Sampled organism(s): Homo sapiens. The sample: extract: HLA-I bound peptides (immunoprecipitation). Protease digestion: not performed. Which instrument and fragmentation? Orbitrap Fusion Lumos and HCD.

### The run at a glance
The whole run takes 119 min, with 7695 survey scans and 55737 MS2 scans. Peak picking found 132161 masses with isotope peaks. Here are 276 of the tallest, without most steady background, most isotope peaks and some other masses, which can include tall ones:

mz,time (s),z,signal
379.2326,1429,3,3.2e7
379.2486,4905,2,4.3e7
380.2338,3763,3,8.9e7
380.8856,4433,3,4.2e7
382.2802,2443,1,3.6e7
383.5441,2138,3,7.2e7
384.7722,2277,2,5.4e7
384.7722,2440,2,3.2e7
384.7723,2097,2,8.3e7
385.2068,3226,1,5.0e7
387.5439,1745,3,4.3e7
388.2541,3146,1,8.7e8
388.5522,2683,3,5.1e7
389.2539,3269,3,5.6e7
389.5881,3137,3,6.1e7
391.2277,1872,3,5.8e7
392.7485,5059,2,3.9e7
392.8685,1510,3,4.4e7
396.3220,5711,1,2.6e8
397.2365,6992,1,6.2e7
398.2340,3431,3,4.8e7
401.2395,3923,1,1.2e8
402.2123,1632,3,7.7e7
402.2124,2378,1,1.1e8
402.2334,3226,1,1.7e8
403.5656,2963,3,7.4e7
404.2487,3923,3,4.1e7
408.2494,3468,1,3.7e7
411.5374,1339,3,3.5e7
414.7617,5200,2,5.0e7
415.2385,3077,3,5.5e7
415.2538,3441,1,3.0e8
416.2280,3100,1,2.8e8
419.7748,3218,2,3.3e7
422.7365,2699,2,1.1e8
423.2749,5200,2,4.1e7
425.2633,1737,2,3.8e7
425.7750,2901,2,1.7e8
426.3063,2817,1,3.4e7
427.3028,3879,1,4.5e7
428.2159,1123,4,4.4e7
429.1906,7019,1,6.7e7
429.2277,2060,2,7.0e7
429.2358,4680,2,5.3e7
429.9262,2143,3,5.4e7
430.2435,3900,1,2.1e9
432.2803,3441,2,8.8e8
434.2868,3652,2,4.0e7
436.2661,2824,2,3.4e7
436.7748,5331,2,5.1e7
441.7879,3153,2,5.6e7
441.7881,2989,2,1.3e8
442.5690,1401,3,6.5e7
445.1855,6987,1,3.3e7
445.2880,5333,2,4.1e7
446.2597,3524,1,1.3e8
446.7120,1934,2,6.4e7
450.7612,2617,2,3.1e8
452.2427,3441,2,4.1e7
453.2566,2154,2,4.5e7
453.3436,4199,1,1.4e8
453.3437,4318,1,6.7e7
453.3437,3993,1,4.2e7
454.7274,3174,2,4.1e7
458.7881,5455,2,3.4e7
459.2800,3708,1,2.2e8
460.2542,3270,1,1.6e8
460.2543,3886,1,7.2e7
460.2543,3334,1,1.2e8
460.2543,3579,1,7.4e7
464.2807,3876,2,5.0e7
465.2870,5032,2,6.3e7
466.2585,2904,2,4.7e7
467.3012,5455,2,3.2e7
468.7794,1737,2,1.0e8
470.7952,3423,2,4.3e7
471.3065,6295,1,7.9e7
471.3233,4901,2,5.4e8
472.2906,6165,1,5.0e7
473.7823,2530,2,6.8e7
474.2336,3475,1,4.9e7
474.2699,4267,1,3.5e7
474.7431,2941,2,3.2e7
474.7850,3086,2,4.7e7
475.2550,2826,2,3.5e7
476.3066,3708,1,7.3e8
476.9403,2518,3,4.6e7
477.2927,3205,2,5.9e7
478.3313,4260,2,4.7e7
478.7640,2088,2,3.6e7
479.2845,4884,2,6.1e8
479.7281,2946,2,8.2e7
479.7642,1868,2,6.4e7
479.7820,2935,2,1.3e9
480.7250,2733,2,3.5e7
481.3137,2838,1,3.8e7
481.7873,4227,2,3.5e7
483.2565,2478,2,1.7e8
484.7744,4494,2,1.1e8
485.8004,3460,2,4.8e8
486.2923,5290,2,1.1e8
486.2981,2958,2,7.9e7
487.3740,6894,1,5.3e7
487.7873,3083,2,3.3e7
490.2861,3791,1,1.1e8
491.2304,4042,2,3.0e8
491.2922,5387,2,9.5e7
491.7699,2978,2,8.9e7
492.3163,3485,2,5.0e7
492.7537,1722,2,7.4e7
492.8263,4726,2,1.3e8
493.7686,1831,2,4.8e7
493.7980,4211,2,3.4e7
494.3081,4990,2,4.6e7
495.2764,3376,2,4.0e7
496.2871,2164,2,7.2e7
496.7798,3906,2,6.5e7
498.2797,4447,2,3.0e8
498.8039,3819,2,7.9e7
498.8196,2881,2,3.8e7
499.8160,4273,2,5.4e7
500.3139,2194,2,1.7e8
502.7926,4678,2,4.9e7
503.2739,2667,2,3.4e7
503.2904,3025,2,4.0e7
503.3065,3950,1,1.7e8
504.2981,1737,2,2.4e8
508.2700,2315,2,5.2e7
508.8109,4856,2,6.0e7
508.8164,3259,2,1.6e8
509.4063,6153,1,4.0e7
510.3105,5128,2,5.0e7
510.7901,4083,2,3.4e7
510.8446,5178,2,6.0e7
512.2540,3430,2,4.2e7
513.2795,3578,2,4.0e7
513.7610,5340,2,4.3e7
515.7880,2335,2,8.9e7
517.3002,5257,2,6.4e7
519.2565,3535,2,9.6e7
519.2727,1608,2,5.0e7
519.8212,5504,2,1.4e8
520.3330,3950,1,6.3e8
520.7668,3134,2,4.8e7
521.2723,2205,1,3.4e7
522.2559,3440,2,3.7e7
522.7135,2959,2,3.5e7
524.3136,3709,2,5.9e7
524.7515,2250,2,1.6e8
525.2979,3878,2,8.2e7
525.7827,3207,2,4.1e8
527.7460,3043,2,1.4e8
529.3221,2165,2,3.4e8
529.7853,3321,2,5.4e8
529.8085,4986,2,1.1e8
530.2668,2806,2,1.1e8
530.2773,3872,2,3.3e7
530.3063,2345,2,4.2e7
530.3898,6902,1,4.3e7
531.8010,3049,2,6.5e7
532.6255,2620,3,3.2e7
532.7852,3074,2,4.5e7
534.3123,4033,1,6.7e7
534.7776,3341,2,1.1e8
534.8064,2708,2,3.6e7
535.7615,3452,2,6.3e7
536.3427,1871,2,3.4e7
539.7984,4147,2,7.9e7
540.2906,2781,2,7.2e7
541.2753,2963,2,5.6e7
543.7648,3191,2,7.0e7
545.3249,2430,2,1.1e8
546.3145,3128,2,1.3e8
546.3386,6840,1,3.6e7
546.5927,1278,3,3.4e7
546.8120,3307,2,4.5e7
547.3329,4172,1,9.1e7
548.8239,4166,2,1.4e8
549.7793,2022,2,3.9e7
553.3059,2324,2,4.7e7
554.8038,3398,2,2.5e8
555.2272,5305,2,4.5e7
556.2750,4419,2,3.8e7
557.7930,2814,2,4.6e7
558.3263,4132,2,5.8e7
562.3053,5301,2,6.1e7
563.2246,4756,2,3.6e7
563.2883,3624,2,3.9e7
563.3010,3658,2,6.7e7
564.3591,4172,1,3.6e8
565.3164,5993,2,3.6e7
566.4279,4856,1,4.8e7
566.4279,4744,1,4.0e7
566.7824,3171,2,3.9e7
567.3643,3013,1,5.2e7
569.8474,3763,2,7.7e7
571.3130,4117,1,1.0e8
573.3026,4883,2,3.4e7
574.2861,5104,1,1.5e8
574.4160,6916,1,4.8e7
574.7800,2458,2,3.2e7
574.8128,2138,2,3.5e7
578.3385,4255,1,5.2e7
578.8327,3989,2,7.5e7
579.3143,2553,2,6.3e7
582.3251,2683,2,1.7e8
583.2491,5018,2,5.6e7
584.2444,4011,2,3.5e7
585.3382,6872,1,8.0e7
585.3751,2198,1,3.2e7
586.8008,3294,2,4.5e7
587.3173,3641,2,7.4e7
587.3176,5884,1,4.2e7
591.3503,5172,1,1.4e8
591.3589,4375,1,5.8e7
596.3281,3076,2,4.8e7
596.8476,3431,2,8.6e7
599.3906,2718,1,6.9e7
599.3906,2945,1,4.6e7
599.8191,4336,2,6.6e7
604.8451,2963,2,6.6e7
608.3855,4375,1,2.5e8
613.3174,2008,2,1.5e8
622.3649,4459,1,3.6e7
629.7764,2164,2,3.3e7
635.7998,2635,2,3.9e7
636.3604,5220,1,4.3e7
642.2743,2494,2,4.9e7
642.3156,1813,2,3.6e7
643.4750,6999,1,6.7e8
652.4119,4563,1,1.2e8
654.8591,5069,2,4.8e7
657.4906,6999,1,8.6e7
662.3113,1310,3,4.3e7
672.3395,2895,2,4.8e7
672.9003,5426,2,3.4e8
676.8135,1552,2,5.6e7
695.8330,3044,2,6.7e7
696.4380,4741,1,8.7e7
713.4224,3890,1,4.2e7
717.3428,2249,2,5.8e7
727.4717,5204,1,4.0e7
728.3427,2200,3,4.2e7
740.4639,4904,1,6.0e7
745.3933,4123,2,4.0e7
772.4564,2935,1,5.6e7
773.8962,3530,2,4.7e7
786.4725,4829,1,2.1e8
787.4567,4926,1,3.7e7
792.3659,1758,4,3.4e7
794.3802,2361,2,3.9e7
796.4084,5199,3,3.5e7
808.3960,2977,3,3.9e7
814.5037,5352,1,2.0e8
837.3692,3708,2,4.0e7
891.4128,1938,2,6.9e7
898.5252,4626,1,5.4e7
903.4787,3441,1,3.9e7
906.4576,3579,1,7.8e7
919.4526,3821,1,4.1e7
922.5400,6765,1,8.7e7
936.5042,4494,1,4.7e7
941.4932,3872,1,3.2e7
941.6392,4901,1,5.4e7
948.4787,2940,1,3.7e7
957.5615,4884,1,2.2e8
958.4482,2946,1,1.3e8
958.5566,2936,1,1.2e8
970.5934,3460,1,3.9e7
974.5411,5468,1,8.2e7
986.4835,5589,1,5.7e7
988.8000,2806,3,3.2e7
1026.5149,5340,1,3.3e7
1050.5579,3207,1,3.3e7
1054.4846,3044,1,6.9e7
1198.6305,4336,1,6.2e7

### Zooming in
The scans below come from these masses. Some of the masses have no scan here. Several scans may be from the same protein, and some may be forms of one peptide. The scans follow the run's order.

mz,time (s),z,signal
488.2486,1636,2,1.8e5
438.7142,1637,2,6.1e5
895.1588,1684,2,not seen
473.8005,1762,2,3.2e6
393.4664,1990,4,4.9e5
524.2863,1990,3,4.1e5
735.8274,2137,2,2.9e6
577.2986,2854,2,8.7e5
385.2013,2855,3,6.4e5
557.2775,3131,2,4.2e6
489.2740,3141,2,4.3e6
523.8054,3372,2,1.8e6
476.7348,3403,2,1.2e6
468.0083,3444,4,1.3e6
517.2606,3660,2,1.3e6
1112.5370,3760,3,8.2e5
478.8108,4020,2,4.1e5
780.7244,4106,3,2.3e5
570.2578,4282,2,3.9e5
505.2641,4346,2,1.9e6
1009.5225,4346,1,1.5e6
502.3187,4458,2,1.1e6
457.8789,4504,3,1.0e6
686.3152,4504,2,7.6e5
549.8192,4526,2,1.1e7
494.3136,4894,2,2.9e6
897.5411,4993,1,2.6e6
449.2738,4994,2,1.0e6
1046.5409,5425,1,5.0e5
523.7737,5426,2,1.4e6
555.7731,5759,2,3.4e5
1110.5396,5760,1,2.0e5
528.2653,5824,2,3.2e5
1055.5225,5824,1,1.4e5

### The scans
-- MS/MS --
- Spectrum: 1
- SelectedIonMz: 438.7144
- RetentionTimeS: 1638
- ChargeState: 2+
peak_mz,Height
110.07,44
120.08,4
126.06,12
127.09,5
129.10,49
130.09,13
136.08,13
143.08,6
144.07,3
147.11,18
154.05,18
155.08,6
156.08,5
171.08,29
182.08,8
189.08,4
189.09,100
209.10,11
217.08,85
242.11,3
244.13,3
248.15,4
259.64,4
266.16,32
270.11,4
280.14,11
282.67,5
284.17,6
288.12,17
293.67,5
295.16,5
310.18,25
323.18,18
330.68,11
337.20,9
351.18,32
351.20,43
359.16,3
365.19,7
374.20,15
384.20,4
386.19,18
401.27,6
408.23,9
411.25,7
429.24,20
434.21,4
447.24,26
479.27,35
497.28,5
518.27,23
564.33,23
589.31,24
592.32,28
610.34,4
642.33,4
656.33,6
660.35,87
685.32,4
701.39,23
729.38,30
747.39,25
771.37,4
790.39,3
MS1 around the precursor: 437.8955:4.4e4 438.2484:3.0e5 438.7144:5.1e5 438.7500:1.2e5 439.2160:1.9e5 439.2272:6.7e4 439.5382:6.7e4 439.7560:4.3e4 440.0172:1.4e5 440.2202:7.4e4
Annotated peaks: 182.08 (y1); 310.18 (y2); 447.24 (y3); 518.27 (y4); 259.64 (y4++); 589.31 (y5); 295.16 (y5++); 660.35 (y6); 330.68 (y6++); 217.08 (b2); 288.12 (b3); 359.16 (b4); 771.37 (y7-H2O); 386.19 (y7-H2O++); 270.11 (b3-H2O); 189.09 (a2); 143.08 (internal-AA); 209.10 (internal-AH); 266.16 (internal-HK); 280.14 (internal-AAH); 337.20 (internal-AHK); 351.18 (internal-AAAH); 408.23 (internal-AAHK); 110.07 (imm. H); 136.08 (imm. Y)
Likeliest peptide: SEAAAHKY
ID confidence: 99%
Runners-up: n/a
From: Ficolin-3 (FCN3, O75636)

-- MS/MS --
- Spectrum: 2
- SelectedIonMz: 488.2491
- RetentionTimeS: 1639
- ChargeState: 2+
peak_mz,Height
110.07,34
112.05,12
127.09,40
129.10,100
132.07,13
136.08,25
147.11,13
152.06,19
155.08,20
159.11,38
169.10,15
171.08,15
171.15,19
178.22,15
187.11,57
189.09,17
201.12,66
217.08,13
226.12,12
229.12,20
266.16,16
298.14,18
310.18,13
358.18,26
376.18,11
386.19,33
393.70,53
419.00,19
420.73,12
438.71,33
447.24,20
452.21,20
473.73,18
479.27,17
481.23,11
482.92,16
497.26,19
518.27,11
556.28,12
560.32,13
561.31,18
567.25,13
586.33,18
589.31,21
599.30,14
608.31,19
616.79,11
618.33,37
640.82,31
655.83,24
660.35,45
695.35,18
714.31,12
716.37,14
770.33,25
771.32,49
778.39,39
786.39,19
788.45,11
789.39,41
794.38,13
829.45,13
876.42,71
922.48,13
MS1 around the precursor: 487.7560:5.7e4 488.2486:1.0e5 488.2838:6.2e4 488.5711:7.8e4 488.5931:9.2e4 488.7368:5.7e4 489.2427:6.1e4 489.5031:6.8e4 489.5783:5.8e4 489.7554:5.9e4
Against scan 1, this peptide measures about 99.07 Da heavier. Shared peaks include that scan's y2, y3, y4, y5 and y6.
Annotated peaks: 310.18 (y2); 447.24 (y3); 518.27 (y4); 589.31 (y5); 660.35 (y6); 789.39 (y7); 876.42 (y8); 438.71 (y8++); 187.11 (b2); 386.19 (y7-H2O++); 169.10 (b2-H2O); 298.14 (b3-H2O); 159.11 (a2); 110.07 (imm. H); 136.08 (imm. Y)
Likeliest peptide: VSEAAAHKY
ID confidence: 99%
Runners-up: n/a
From: Ficolin-3 (FCN3, O75636)

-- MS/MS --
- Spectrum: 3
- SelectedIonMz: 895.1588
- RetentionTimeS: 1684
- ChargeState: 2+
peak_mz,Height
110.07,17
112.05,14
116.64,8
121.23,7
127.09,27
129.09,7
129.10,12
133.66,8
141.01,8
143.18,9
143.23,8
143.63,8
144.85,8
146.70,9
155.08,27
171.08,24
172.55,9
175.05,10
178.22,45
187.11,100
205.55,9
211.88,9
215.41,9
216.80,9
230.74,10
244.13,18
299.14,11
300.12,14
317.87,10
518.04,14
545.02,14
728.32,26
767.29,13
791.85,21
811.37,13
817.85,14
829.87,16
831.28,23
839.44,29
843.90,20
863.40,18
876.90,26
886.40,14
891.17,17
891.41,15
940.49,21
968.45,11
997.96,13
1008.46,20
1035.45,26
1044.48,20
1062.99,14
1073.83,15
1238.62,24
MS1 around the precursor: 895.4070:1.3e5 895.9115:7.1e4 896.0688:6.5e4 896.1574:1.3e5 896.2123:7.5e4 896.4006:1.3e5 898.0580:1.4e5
Annotated peaks: none
Likeliest peptide: no reliable match

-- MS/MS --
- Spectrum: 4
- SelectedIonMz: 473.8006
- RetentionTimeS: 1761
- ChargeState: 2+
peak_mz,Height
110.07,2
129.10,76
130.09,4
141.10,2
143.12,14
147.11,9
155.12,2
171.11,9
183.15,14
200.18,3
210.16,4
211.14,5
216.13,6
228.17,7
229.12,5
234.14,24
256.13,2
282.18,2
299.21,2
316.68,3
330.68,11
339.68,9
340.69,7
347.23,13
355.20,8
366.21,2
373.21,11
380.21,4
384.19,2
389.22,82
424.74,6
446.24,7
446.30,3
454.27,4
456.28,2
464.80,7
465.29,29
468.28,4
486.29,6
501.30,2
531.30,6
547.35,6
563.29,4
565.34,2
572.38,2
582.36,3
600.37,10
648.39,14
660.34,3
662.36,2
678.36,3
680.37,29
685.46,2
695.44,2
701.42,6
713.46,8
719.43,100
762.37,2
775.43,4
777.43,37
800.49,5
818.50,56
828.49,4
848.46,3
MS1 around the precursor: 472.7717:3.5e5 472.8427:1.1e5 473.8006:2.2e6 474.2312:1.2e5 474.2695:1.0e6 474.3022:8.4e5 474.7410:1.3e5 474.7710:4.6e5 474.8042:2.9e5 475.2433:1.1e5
Annotated peaks: 147.11 (y1); 234.14 (y2); 347.23 (y3); 446.30 (y4); 547.35 (y5); 648.39 (y6); 719.43 (y7); 818.50 (y8); 228.17 (b2); 299.21 (b3); 501.30 (b5); 600.37 (b6); 713.46 (b7); 800.49 (b8); 129.10 (y1-H2O); 130.09 (y1-NH3); 216.13 (y2-H2O); 701.42 (y7-H2O); 210.16 (b2-H2O); 211.14 (b2-NH3); 282.18 (b3-NH3); 582.36 (b6-H2O); 695.44 (b7-H2O); 200.18 (a2); 572.38 (a6); 685.46 (a7); 464.80 (precursor-H2O++); 465.29 (precursor-NH3++); 373.21 (internal-VATT)
Likeliest peptide: KVATTVISK
ID confidence: 99%
Runners-up: n/a
From: Plasma protease C1 inhibitor (SERPING1, P05155)
Likely co-fragmented peptide: VAPPKAHEV/2 at m/z 474.27, with 171.11 (b2); 384.19 (y3); 680.37 (y6); 777.43 (y7); 848.46 (y8)

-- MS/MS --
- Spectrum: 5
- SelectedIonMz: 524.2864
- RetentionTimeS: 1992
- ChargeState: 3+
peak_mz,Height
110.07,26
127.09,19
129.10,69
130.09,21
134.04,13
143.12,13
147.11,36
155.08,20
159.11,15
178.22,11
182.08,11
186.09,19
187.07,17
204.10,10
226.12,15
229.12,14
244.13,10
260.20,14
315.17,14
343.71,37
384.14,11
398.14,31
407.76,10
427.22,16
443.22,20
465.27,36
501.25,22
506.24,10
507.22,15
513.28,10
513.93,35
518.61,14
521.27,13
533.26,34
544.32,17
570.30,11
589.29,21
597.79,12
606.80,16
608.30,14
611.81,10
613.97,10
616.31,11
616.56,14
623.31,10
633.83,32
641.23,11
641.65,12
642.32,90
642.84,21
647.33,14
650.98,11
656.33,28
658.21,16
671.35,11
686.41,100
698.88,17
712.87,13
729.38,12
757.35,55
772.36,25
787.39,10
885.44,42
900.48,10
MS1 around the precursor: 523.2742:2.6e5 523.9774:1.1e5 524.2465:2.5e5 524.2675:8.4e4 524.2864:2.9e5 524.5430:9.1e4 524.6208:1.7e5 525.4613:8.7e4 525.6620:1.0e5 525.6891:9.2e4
Annotated peaks: 147.11 (y1); 260.20 (y2); 686.41 (y6); 343.71 (y6++); 407.76 (y7++); 465.27 (y8++); 729.38 (y12++); 642.32 (b5); 757.35 (b6); 885.44 (b7); 443.22 (b7++); 606.80 (b10++); 656.33 (b11++); 712.87 (b12++); 129.10 (y1-H2O); 130.09 (y1-NH3); 597.79 (b10-H2O++); 647.33 (b11-H2O++); 518.61 (precursor-NH3+++); 244.13 (internal-DK); 427.22 (internal-PETV)
Likeliest peptide: IQREDDKPETVIK
ID confidence: 99%
Runners-up: n/a
From: GTP:AMP phosphotransferase AK3, mitochondrial (AK3, Q9UIJ7)

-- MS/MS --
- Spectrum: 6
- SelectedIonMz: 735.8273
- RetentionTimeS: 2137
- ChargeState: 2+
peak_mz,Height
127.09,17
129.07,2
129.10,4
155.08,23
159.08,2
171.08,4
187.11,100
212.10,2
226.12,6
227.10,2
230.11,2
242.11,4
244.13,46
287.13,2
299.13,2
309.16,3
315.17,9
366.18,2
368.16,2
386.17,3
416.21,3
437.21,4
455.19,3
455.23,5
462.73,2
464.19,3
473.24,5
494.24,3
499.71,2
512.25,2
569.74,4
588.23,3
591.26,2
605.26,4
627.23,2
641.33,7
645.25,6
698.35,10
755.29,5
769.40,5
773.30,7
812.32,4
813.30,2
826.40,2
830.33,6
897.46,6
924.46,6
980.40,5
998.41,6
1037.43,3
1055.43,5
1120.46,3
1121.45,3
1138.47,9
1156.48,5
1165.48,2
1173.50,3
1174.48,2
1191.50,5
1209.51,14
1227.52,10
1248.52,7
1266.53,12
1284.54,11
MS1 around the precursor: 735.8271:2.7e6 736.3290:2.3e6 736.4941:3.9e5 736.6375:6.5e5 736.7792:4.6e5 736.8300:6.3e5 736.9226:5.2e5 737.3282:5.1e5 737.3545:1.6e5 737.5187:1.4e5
Annotated peaks: none
Likeliest peptide: no peptide assigned

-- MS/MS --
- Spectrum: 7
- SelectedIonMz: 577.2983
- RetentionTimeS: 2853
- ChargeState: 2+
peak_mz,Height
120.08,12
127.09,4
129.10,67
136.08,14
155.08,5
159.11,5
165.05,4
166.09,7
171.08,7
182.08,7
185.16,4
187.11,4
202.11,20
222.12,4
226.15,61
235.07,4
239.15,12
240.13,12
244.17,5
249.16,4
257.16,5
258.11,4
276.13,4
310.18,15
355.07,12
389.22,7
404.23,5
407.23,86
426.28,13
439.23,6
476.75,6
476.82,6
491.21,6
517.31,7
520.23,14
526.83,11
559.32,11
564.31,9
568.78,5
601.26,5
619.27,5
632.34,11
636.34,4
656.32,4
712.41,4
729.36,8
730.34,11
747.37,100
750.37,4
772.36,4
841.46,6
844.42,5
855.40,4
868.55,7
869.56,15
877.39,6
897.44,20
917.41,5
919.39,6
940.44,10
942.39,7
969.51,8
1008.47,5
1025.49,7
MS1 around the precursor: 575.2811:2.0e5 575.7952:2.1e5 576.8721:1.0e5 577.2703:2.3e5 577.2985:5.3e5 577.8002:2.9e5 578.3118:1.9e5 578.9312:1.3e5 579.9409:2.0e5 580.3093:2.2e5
Annotated peaks: 182.08 (y1); 310.18 (y2); 407.23 (y3); 750.37 (y6); 897.44 (y7); 1025.49 (y8); 257.16 (b2); 404.23 (b3); 517.31 (b4); 632.34 (b5); 747.37 (b6); 844.42 (b7); 389.22 (y3-H2O); 619.27 (y5-H2O); 1008.47 (y8-NH3); 239.15 (b2-H2O); 240.13 (b2-NH3); 729.36 (b6-H2O); 730.34 (b6-NH3); 568.78 (precursor-NH3++); 226.15 (internal-PK); 276.13 (internal-QF); 491.21 (internal-FLDD); 120.08 (imm. F); 136.08 (imm. Y)
Likeliest peptide: KQFLDDPKY
ID confidence: 99%
Runners-up: n/a
From: Allograft inflammatory factor 1 (AIF1, P55008)

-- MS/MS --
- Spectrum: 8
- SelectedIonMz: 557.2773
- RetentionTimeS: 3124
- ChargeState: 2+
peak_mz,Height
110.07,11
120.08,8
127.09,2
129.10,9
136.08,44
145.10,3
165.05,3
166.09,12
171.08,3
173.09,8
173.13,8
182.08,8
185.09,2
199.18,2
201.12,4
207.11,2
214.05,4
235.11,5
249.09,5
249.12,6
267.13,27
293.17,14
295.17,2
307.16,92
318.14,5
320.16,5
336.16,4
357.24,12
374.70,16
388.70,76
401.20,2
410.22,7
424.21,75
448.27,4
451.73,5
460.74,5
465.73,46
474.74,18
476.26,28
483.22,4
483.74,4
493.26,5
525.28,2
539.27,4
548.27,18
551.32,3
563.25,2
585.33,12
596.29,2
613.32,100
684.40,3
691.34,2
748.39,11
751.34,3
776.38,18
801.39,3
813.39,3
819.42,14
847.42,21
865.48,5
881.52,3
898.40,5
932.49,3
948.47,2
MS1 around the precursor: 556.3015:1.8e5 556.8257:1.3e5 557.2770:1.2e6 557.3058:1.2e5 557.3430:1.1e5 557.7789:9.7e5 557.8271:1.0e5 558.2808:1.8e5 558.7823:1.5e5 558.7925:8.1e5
Annotated peaks: 166.09 (y1); 267.13 (y2); 476.26 (b4); 613.32 (b5); 307.16 (b5++); 776.38 (b6); 388.70 (b6++); 847.42 (b7); 424.21 (b7++); 948.47 (b8); 474.74 (b8++); 249.12 (y2-H2O); 320.16 (y3-H2O); 483.22 (y4-H2O); 596.29 (b5-NH3); 465.73 (b8-H2O++); 448.27 (a4); 585.33 (a5); 748.39 (a6); 819.42 (a7); 548.27 (precursor-H2O++); 145.10 (internal-AT-CO); 173.09 (internal-AT); 207.11 (internal-YA-CO); 235.11 (internal-YA); 318.14 (internal-YAT-H2O); 336.16 (internal-YAT); 110.07 (imm. H); 120.08 (imm. F); 136.08 (imm. Y)
Likeliest peptide: RTFAHYATF
ID confidence: 99%
Runners-up: n/a
From: Ficolin-3 (FCN3, O75636)

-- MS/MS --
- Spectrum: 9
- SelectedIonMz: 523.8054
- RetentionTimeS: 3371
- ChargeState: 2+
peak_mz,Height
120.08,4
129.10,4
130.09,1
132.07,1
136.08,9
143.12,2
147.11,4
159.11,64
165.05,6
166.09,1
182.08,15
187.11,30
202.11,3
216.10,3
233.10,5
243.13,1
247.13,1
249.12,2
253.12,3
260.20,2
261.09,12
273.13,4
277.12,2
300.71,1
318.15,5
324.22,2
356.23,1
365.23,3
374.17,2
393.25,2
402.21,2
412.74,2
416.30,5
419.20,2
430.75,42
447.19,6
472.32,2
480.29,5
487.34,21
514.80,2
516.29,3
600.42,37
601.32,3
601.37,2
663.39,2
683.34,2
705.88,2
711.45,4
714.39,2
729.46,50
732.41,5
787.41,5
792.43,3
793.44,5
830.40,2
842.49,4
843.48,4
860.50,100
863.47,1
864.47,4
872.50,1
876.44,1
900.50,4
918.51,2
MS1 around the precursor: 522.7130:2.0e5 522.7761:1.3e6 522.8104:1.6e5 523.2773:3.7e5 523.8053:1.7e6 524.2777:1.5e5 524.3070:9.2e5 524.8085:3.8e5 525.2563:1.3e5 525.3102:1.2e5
Annotated peaks: 147.11 (y1); 260.20 (y2); 416.30 (y3); 487.34 (y4); 600.42 (y5); 300.71 (y5++); 729.46 (y6); 365.23 (y6++); 860.50 (y7); 430.75 (y7++); 480.29 (y8++); 187.11 (b2); 318.15 (b3); 447.19 (b4); 787.41 (b7); 900.50 (b8); 129.10 (y1-H2O); 130.09 (y1-NH3); 711.45 (y6-H2O); 356.23 (y6-H2O++); 842.49 (y7-H2O); 843.48 (y7-NH3); 159.11 (a2); 419.20 (a4); 872.50 (a8); 514.80 (precursor-H2O++); 233.10 (internal-ME-CO); 243.13 (internal-EL); 261.09 (internal-ME); 374.17 (internal-MEL)
Likeliest peptide: SVMELARLK
ID confidence: 99%
Runners-up: n/a
From: Protein CNPPD1 (CNPPD1, Q9BV87)

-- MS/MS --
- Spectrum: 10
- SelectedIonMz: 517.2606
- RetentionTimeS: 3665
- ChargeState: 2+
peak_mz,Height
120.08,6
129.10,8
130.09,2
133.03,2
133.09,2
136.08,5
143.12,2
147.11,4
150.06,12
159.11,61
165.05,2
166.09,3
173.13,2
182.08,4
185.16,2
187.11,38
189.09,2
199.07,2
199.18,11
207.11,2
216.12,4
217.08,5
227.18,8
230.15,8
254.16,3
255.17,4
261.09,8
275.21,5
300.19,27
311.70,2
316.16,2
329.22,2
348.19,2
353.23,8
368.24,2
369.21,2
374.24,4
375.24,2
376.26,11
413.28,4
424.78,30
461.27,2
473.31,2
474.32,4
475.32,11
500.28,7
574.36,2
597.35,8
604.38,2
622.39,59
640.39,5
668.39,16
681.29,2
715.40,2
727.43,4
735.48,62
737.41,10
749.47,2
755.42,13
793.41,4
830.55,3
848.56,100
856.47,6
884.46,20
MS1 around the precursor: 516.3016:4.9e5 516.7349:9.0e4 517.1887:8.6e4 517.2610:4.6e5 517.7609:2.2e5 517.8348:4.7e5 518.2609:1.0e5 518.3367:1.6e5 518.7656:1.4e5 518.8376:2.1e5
Annotated peaks: 150.06 (y1); 681.29 (y6); 254.16 (b2); 353.23 (b3); 597.35 (b5); 668.39 (b6); 755.42 (b7); 884.46 (b8); 261.09 (y2-H2O); 737.41 (b7-H2O); 369.21 (b7-H2O++); 640.39 (a6); 727.43 (a7); 856.47 (a8); 120.08 (imm. F)
Likeliest peptide: RPVPFASEM
ID confidence: 99%
Runners-up: n/a
From: Dual specificity protein phosphatase 6 (DUSP6, Q16828)
Likely co-fragmented peptide: SVLLFVTKK/2 at m/z 517.83, with 147.11 (y1); 187.11 (b2); 275.21 (y2); 300.19 (b3); 376.26 (y3); 413.28 (b4); 475.32 (y4); 622.39 (y5); 735.48 (y6); 848.56 (y7)

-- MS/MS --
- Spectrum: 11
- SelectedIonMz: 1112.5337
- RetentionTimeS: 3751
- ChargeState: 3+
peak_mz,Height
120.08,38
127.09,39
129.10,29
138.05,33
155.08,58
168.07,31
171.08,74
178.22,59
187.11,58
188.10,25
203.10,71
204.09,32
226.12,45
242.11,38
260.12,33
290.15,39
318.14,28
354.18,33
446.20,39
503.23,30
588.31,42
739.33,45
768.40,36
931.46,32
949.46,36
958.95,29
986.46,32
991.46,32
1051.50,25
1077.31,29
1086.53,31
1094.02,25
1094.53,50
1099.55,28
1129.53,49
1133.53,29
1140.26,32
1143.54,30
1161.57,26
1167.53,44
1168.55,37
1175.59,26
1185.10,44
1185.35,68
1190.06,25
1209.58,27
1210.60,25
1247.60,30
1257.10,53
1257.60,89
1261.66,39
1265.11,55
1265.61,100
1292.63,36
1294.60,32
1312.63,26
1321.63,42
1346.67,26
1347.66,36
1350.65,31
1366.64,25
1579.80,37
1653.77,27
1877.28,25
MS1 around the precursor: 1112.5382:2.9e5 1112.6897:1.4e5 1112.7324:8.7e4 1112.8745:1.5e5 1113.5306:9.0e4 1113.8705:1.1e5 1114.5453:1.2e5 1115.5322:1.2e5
Annotated peaks: none
Likeliest peptide: none found

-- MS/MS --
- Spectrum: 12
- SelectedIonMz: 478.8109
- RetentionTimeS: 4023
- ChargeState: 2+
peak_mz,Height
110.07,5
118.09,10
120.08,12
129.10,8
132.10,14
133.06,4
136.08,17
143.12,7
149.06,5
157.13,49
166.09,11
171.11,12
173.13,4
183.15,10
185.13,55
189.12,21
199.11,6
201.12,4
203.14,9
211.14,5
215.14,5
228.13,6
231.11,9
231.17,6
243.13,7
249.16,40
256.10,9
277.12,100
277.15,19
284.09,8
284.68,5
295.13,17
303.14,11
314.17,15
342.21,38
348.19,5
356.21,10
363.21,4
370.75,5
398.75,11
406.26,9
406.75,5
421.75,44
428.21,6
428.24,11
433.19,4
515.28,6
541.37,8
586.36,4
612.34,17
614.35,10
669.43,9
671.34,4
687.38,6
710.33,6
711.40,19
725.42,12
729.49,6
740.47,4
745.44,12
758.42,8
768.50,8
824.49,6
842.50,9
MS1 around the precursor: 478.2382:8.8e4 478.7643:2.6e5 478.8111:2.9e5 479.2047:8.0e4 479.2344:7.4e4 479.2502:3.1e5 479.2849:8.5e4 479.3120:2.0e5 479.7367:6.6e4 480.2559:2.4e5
Annotated peaks: 118.09 (y1); 189.12 (y2); 729.49 (y7); 228.13 (b2); 669.43 (b6); 768.50 (b7); 171.11 (y2-H2O)
Likeliest peptide: VQKLSLVAV
ID confidence: 90%
Runners-up: n/a
From: WD repeat-containing protein 36 (WDR36, Q8NI36)
Likely co-fragmented peptide: LPSDKALVL/2 at m/z 478.29, with 132.10 (y1); 211.14 (b2); 231.17 (y2); 612.34 (b6); 725.42 (b7); 745.44 (y7); 824.49 (b8); 842.50 (y8)

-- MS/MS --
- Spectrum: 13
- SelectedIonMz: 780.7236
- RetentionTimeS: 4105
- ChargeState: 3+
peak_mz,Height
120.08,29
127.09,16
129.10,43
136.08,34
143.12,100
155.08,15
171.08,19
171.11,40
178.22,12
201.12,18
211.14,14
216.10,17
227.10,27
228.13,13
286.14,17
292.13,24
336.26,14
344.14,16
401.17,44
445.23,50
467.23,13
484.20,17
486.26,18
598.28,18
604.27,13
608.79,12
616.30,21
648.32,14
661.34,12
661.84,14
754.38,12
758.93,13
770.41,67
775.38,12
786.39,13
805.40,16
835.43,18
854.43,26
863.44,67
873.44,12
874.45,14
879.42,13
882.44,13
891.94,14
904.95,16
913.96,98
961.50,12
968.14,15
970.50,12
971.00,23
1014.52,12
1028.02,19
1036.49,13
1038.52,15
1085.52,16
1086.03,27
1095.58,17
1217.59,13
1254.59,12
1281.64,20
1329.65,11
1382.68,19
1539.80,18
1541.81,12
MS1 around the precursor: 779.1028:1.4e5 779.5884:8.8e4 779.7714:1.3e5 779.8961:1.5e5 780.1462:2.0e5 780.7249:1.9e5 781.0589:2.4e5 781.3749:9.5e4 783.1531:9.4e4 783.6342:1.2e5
Annotated peaks: 445.23 (y4); 608.79 (y10++); 1539.80 (y13); 770.41 (y13++); 863.44 (y15++); 913.96 (y16++); 970.50 (y17++); 1028.02 (y18++); 1085.52 (y19++); 171.11 (b2); 286.14 (b3); 401.17 (b4); 201.12 (y2-H2O); 854.43 (y15-H2O++); 904.95 (y16-H2O++); 961.50 (y17-H2O++); 143.12 (a2); 211.14 (internal-PL); 227.10 (internal-EP); 344.14 (internal-IDD); 971.00 (y17++ iso1); 1086.03 (y19++ iso1)
Likeliest peptide: GIDDLTGEPLIQREDDKPETV
ID confidence: 90%
Runners-up: n/a
From: GTP:AMP phosphotransferase AK3, mitochondrial (AK3, Q9UIJ7)

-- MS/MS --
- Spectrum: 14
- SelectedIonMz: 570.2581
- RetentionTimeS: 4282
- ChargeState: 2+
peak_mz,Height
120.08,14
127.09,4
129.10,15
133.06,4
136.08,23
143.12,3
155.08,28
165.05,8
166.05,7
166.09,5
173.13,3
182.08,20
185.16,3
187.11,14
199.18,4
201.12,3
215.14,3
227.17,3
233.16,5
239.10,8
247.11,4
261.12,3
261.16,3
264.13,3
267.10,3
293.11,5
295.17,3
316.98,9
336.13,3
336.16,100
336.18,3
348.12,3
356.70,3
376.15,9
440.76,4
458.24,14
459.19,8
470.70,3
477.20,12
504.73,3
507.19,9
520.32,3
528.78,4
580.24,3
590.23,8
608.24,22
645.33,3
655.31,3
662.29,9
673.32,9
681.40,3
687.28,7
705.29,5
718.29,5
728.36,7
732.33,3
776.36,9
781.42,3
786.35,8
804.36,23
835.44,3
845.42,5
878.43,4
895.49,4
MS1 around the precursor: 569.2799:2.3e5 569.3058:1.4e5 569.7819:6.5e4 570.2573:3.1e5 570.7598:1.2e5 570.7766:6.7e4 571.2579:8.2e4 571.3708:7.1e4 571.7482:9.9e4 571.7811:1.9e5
Annotated peaks: 182.08 (y1); 239.10 (y2); 336.16 (y3); 507.19 (b4); 608.24 (b5); 705.29 (b6); 804.36 (b7); 590.23 (b5-H2O); 687.28 (b6-H2O); 786.35 (b7-H2O); 580.24 (a5); 776.36 (a7); 127.09 (internal-PG-CO); 155.08 (internal-PG); 261.12 (internal-PY); 376.15 (internal-PYD); 477.20 (internal-PYDT); 673.32 (internal-PYDTPV); 136.08 (imm. Y)
Likeliest peptide: MPYDTPVPGY
ID confidence: 99%
Runners-up: n/a
From: Glycogen phosphorylase, brain form (PYGB, P11216) (or a close relative)

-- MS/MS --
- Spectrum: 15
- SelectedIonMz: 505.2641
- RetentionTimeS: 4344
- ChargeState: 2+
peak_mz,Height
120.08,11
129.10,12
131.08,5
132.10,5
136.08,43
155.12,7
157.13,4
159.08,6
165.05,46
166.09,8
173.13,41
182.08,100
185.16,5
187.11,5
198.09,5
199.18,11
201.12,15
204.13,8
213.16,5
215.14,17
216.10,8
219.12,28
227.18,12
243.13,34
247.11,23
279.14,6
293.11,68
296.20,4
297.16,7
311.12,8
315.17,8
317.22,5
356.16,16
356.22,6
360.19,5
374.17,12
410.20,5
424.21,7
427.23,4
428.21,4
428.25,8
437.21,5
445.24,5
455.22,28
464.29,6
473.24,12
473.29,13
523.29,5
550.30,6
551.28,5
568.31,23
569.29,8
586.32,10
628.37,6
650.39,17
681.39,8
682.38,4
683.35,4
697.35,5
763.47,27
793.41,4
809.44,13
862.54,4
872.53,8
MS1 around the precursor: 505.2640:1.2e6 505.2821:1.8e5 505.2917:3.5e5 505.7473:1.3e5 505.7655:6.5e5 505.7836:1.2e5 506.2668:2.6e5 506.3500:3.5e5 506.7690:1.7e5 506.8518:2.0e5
Annotated peaks: 182.08 (y1); 311.12 (y2); 424.21 (y3); 159.08 (b2); 374.17 (b4); 473.24 (b5); 586.32 (b6); 293.11 (y2-H2O); 356.16 (b4-H2O); 455.22 (b5-H2O); 568.31 (b6-H2O); 569.29 (b6-NH3); 681.39 (b7-H2O); 682.38 (b7-NH3); 131.08 (a2); 445.24 (a5); 173.13 (internal-TV-CO); 185.16 (internal-VI-CO); 198.09 (internal-TN-H2O); 199.18 (internal-IL-CO); 201.12 (internal-TV); 213.16 (internal-VI); 215.14 (internal-LE-CO); 216.10 (internal-TN); 227.18 (internal-IL); 243.13 (internal-LE); 297.16 (internal-NTV-H2O); 315.17 (internal-NTV); 356.22 (internal-ILE); 428.25 (internal-NTVI); 136.08 (imm. Y)
Likeliest peptide: GTNTVILEY
ID confidence: 99%
Runners-up: n/a
From: Small membrane A-kinase anchor protein (C2orf88, Q9BSF0)

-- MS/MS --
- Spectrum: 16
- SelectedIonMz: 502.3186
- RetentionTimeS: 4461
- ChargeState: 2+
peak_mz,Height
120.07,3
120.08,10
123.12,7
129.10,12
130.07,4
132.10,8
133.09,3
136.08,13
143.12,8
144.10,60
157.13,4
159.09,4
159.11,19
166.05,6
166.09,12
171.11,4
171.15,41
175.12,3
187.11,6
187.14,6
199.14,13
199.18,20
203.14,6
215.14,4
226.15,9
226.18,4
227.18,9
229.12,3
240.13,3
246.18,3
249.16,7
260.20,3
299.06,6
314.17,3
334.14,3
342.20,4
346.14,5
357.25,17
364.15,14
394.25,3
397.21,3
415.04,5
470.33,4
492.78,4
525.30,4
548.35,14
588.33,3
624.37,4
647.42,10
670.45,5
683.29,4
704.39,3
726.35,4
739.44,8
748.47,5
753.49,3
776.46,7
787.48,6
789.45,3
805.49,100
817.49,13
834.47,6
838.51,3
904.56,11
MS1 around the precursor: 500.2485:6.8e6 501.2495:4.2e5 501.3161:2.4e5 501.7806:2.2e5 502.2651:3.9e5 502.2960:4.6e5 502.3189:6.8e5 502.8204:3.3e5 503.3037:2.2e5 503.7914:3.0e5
Annotated peaks: 175.12 (y1); 548.35 (y4); 647.42 (y5); 748.47 (y6); 805.49 (y7); 904.56 (y8); 199.14 (b2); 787.48 (y7-H2O); 394.25 (y7-H2O++); 171.15 (a2); 120.08 (imm. F)
Likeliest peptide: VVGTVFIIR
ID confidence: 99%
Runners-up: n/a
From: HLA class II histocompatibility antigen, DQ alpha 1 chain (HLA-DQA1, P01909)

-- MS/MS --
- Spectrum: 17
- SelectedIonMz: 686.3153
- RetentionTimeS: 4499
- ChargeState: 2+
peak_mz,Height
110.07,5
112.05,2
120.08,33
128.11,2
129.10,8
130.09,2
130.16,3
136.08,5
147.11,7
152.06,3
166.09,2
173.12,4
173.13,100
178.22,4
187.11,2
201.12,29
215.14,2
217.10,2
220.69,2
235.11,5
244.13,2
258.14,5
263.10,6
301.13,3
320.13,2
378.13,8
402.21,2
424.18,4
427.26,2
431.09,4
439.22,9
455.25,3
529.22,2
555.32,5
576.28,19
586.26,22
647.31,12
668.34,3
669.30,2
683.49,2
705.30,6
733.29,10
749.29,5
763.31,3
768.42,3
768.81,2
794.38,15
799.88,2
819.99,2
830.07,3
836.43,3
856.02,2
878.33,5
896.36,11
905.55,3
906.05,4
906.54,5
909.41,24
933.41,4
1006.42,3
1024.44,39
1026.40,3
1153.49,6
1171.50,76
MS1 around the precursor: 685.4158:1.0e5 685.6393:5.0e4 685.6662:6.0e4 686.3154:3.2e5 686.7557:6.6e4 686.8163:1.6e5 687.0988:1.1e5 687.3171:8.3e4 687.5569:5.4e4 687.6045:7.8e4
Annotated peaks: 147.11 (y1); 439.22 (y3); 576.28 (y4); 647.31 (y5); 794.38 (y6); 909.41 (y7); 1024.44 (y8); 1171.50 (y9); 586.26 (y9++); 201.12 (b2); 933.41 (b8); 129.10 (y1-H2O); 130.09 (y1-NH3); 258.14 (y2-H2O); 1153.49 (y9-H2O); 173.13 (a2); 235.11 (internal-FD-CO); 263.10 (internal-FD); 301.13 (internal-HY); 378.13 (internal-FDD); 110.07 (imm. H); 120.08 (imm. F); 136.08 (imm. Y)
Likeliest peptide: SIFDDFAHYEK
ID confidence: 99%
Runners-up: n/a
From: YTH domain-containing family protein 1 (YTHDF1, Q9BYJ9) (or a close relative)

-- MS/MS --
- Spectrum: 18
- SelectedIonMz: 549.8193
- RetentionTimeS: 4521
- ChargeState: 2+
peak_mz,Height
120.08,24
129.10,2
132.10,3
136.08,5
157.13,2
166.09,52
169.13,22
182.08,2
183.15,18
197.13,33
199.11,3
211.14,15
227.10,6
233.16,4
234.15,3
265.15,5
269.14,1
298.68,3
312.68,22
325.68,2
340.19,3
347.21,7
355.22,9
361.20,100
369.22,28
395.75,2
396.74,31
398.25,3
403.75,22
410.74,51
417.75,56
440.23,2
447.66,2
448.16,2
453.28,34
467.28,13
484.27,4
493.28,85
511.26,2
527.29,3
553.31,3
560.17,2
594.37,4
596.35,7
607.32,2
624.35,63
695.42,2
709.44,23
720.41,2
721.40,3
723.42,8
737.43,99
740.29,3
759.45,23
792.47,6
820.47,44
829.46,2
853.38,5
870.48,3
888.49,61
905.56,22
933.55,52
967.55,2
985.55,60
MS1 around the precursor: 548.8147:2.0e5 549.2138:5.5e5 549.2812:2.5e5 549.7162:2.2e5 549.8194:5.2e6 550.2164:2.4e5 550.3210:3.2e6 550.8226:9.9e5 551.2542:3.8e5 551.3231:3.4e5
Annotated peaks: 166.09 (y1); 265.15 (y2); 759.45 (y7); 888.49 (y8); 985.55 (y9); 493.28 (y9++); 211.14 (b2); 340.19 (b3); 553.31 (b5); 624.35 (b6); 312.68 (b6++); 737.43 (b7); 369.22 (b7++); 417.75 (b8++); 933.55 (b9); 467.28 (b9++); 870.48 (y8-H2O); 484.27 (y9-H2O++); 607.32 (b6-NH3); 720.41 (b7-NH3); 183.15 (a2); 596.35 (a6); 709.44 (a7); 905.56 (a9); 169.13 (internal-PV-CO); 197.13 (internal-PV); 199.11 (internal-PE-CO); 227.10 (internal-PE); 398.25 (internal-GRAL); 440.23 (internal-PEGR); 511.26 (internal-PEGRA); 120.08 (imm. F)
Likeliest peptide: LPEGRALPVF
ID confidence: 99%
Runners-up: n/a
From: Ficolin-3 (FCN3, O75636)

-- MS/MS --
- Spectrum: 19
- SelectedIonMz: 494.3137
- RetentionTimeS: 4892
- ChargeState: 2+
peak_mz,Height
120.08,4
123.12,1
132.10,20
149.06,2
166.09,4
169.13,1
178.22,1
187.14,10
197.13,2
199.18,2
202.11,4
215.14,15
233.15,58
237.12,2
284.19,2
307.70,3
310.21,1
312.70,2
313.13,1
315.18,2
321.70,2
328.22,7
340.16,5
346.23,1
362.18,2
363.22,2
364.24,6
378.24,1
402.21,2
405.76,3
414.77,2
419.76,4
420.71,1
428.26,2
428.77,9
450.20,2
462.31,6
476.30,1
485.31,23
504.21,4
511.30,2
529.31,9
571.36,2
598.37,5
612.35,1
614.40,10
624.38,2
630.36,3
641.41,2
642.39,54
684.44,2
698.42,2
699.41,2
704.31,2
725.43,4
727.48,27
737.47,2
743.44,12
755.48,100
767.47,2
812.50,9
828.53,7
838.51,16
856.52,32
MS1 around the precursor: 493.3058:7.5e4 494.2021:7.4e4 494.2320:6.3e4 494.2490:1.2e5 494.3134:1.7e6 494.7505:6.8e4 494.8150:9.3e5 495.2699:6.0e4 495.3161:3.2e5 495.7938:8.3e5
Annotated peaks: 132.10 (y1); 233.15 (y2); 346.23 (y3); 315.18 (b3); 428.26 (b4); 529.31 (b5); 642.39 (b6); 321.70 (b6++); 755.48 (b7); 378.24 (b7++); 856.52 (b8); 428.77 (b8++); 215.14 (y2-H2O); 328.22 (y3-H2O); 511.30 (b5-H2O); 624.38 (b6-H2O); 312.70 (b6-H2O++); 737.47 (b7-H2O); 838.51 (b8-H2O); 419.76 (b8-H2O++); 614.40 (a6); 727.48 (a7); 828.53 (a8); 485.31 (precursor-H2O++)
Likeliest peptide: ASRLTLLTL
ID confidence: 99%
Runners-up: n/a
From: Plasma protease C1 inhibitor (SERPING1, P05155)

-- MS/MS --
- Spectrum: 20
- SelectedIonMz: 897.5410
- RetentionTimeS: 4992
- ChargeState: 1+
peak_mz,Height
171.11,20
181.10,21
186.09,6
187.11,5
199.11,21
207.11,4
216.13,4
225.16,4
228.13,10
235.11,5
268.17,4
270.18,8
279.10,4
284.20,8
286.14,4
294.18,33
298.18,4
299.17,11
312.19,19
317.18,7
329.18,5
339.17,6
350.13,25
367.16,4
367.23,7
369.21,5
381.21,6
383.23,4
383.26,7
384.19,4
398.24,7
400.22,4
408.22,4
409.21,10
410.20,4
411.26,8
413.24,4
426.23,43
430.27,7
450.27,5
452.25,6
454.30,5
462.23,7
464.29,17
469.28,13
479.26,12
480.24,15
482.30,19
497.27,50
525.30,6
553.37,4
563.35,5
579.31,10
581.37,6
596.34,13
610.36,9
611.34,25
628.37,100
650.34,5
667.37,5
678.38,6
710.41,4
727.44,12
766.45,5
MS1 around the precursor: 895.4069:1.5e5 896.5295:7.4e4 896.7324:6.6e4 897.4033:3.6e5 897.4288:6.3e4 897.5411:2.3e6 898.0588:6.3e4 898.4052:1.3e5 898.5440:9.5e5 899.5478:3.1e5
Annotated peaks: 317.18 (y3); 430.27 (y4); 628.37 (y6); 727.44 (y7); 171.11 (b2); 270.18 (b3); 367.23 (b4); 581.37 (b6); 766.45 (b8); 299.17 (y3-H2O); 413.24 (y4-NH3); 610.36 (y6-H2O); 611.34 (y6-NH3); 710.41 (y7-NH3); 450.27 (b5-H2O); 563.35 (b6-H2O); 678.38 (b7-NH3); 553.37 (a6); 268.17 (internal-AVP); 294.18 (internal-PTL-H2O); 298.18 (internal-VPT); 312.19 (internal-PTL); 329.18 (internal-TLN); 369.21 (internal-AVPT); 400.22 (internal-TLNA); 411.26 (internal-VPTL); 426.23 (internal-PTLN); 497.27 (internal-PTLNA)
Likeliest peptide: VAVPTLNAL
ID confidence: 99%
Runners-up: n/a
From: Protein CNPPD1 (CNPPD1, Q9BV87)

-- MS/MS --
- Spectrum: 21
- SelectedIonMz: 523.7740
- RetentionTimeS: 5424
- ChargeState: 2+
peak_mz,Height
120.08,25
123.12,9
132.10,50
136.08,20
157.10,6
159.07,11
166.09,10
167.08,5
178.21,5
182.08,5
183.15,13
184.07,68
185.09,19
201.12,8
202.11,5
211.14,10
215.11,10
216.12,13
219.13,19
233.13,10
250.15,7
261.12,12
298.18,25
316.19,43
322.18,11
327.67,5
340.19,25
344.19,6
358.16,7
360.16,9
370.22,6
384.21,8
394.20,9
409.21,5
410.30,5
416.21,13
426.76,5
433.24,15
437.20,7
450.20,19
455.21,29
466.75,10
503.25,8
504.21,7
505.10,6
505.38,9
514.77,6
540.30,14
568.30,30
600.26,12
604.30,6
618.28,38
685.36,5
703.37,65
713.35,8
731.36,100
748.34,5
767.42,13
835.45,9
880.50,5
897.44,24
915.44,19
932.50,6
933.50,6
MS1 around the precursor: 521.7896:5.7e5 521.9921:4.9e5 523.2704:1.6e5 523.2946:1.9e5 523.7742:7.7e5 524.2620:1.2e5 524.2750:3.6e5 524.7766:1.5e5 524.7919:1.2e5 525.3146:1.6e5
Annotated peaks: 132.10 (y1); 219.13 (y2); 316.19 (y3); 261.12 (b2); 503.25 (b4); 618.28 (b5); 731.36 (b6); 915.44 (b8); 201.12 (y2-H2O); 298.18 (y3-H2O); 600.26 (b5-H2O); 713.35 (b6-H2O); 897.44 (b8-H2O); 233.13 (a2); 703.37 (a6); 514.77 (precursor-H2O++); 157.10 (internal-PS-CO); 167.08 (internal-PS-H2O); 183.15 (internal-PL-CO); 185.09 (internal-PS); 211.14 (internal-PL); 322.18 (internal-PLE-H2O); 340.19 (internal-PLE); 358.16 (internal-LED); 455.21 (internal-PLED); 568.30 (internal-PLEDL); 136.08 (imm. Y)
Likeliest peptide: YPLEDLPSL
ID confidence: 98%
Runners-up: n/a
From: Lysine-specific demethylase 5A (KDM5A, P29375)

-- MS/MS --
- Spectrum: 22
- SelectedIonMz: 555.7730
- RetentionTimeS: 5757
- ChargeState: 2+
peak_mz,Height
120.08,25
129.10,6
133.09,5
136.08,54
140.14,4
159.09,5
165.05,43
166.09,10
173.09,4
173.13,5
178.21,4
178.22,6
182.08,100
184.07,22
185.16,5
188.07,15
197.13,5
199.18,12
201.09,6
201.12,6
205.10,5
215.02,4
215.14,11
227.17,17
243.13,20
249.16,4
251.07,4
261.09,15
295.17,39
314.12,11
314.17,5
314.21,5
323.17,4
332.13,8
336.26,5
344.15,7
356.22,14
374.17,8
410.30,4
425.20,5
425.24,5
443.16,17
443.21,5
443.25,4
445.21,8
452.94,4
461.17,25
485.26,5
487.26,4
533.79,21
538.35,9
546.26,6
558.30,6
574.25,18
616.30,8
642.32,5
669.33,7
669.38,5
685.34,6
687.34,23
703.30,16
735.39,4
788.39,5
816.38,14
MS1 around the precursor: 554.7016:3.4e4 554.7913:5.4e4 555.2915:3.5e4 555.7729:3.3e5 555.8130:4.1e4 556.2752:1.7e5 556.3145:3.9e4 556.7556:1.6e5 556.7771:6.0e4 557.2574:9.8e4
Annotated peaks: 182.08 (y1); 295.17 (y2); 201.09 (b2); 332.13 (b3); 461.17 (b4); 574.25 (b5); 687.34 (b6); 816.38 (b7); 314.12 (b3-H2O); 443.16 (b4-H2O); 669.33 (b6-H2O); 173.09 (a2); 546.26 (a5); 788.39 (a7); 199.18 (internal-IL-CO); 215.14 (internal-EI-CO); 227.17 (internal-IL); 243.13 (internal-EI); 261.09 (internal-ME); 356.22 (internal-EIL); 374.17 (internal-MEI); 445.21 (internal-AMEI); 485.26 (internal-EILE); 487.26 (internal-MEIL); 136.08 (imm. Y)
Likeliest peptide: EAMEILELY
ID confidence: 99%
Runners-up: n/a
From: IST1 homolog (IST1, P53990)

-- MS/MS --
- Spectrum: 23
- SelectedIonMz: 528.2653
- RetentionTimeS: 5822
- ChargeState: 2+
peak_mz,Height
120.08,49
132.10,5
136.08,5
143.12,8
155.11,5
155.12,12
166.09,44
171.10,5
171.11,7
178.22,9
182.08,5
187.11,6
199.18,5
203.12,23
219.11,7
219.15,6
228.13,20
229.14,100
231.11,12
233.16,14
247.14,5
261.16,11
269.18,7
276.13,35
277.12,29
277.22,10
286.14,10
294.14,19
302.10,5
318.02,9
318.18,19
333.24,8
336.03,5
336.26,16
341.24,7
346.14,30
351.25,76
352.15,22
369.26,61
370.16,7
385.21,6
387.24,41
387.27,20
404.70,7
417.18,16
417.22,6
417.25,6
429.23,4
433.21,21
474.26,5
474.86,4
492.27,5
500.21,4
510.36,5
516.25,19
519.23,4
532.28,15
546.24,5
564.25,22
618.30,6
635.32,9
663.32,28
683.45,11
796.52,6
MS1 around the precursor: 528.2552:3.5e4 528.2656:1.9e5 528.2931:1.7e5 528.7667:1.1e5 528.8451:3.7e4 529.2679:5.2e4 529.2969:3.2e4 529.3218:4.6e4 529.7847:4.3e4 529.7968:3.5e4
Annotated peaks: 166.09 (y1); 294.14 (y2); 231.11 (b2); 346.14 (b3); 516.25 (b5); 663.32 (b6); 276.13 (y2-H2O); 277.12 (y2-NH3); 203.12 (a2); 635.32 (a6); 286.14 (internal-DVA); 318.18 (internal-VAF); 417.18 (internal-MDVA); 417.25 (internal-VAFV); 433.21 (internal-DVAF); 120.08 (imm. F)
Likeliest peptide: VMDVAFVQF
ID confidence: 99%
Runners-up: n/a
From: BOS complex subunit NOMO2 (NOMO2, Q5JPE7) (or a close relative)

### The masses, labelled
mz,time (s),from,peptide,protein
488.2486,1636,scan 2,VSEAAAHKY,FCN3
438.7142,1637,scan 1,SEAAAHKY,FCN3
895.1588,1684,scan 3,unlabelled,-
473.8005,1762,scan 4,KVATTVISK,SERPING1
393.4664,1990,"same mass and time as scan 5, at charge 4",IQREDDKPETVIK,AK3
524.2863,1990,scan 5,IQREDDKPETVIK,AK3
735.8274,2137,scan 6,unlabelled,-
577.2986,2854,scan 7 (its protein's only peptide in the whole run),KQFLDDPKY,AIF1 (rests on one peptide)
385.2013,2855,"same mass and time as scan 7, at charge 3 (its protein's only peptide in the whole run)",KQFLDDPKY,AIF1 (rests on one peptide)
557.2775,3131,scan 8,RTFAHYATF,FCN3
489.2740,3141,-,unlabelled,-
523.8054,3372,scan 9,SVMELARLK,CNPPD1
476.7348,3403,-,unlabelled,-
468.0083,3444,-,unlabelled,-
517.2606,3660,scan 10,RPVPFASEM,DUSP6
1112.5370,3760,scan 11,unlabelled,-
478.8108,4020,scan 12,VQKLSLVAV,WDR36
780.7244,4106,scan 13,GIDDLTGEPLIQREDDKPETV,AK3
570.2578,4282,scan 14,MPYDTPVPGY,PYGB (or a close relative)
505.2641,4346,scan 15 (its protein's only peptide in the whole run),GTNTVILEY,C2orf88 (rests on one peptide)
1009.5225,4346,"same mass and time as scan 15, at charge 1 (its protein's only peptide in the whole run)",GTNTVILEY,C2orf88 (rests on one peptide)
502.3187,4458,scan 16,VVGTVFIIR,HLA-DQA1
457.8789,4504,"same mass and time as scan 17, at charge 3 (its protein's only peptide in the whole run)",SIFDDFAHYEK,YTHDF1 (or a close relative) (rests on one peptide)
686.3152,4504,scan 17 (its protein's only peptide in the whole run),SIFDDFAHYEK,YTHDF1 (or a close relative) (rests on one peptide)
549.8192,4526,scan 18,LPEGRALPVF,FCN3
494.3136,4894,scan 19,ASRLTLLTL,SERPING1
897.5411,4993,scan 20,VAVPTLNAL,CNPPD1
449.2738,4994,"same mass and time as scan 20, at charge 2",VAVPTLNAL,CNPPD1
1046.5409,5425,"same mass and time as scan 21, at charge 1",YPLEDLPSL,KDM5A
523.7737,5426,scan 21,YPLEDLPSL,KDM5A
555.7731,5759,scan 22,EAMEILELY,IST1
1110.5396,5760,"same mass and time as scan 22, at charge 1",EAMEILELY,IST1
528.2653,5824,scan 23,VMDVAFVQF,NOMO2 (or a close relative)
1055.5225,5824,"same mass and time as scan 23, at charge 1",VMDVAFVQF,NOMO2 (or a close relative)

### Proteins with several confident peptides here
- Scans 1, 2, 8 and 18: 4 peptides of Ficolin-3 (FCN3, O75636). These scans cover residues 111-120, 190-198 and 269-277 of its 299 residues.
- Scans 4 and 19: 2 peptides of Plasma protease C1 inhibitor (SERPING1, P05155). These scans cover residues 2-10 and 44-52 of its 500 residues.
- Scans 5 and 13: 2 peptides of GTP:AMP phosphotransferase AK3, mitochondrial (AK3, Q9UIJ7). These scans cover residues 149-171 of its 227 residues.
- Scans 9 and 20: 2 peptides of Protein CNPPD1 (CNPPD1, Q9BV87). These scans cover residues 154-162 and 396-404 of its 410 residues.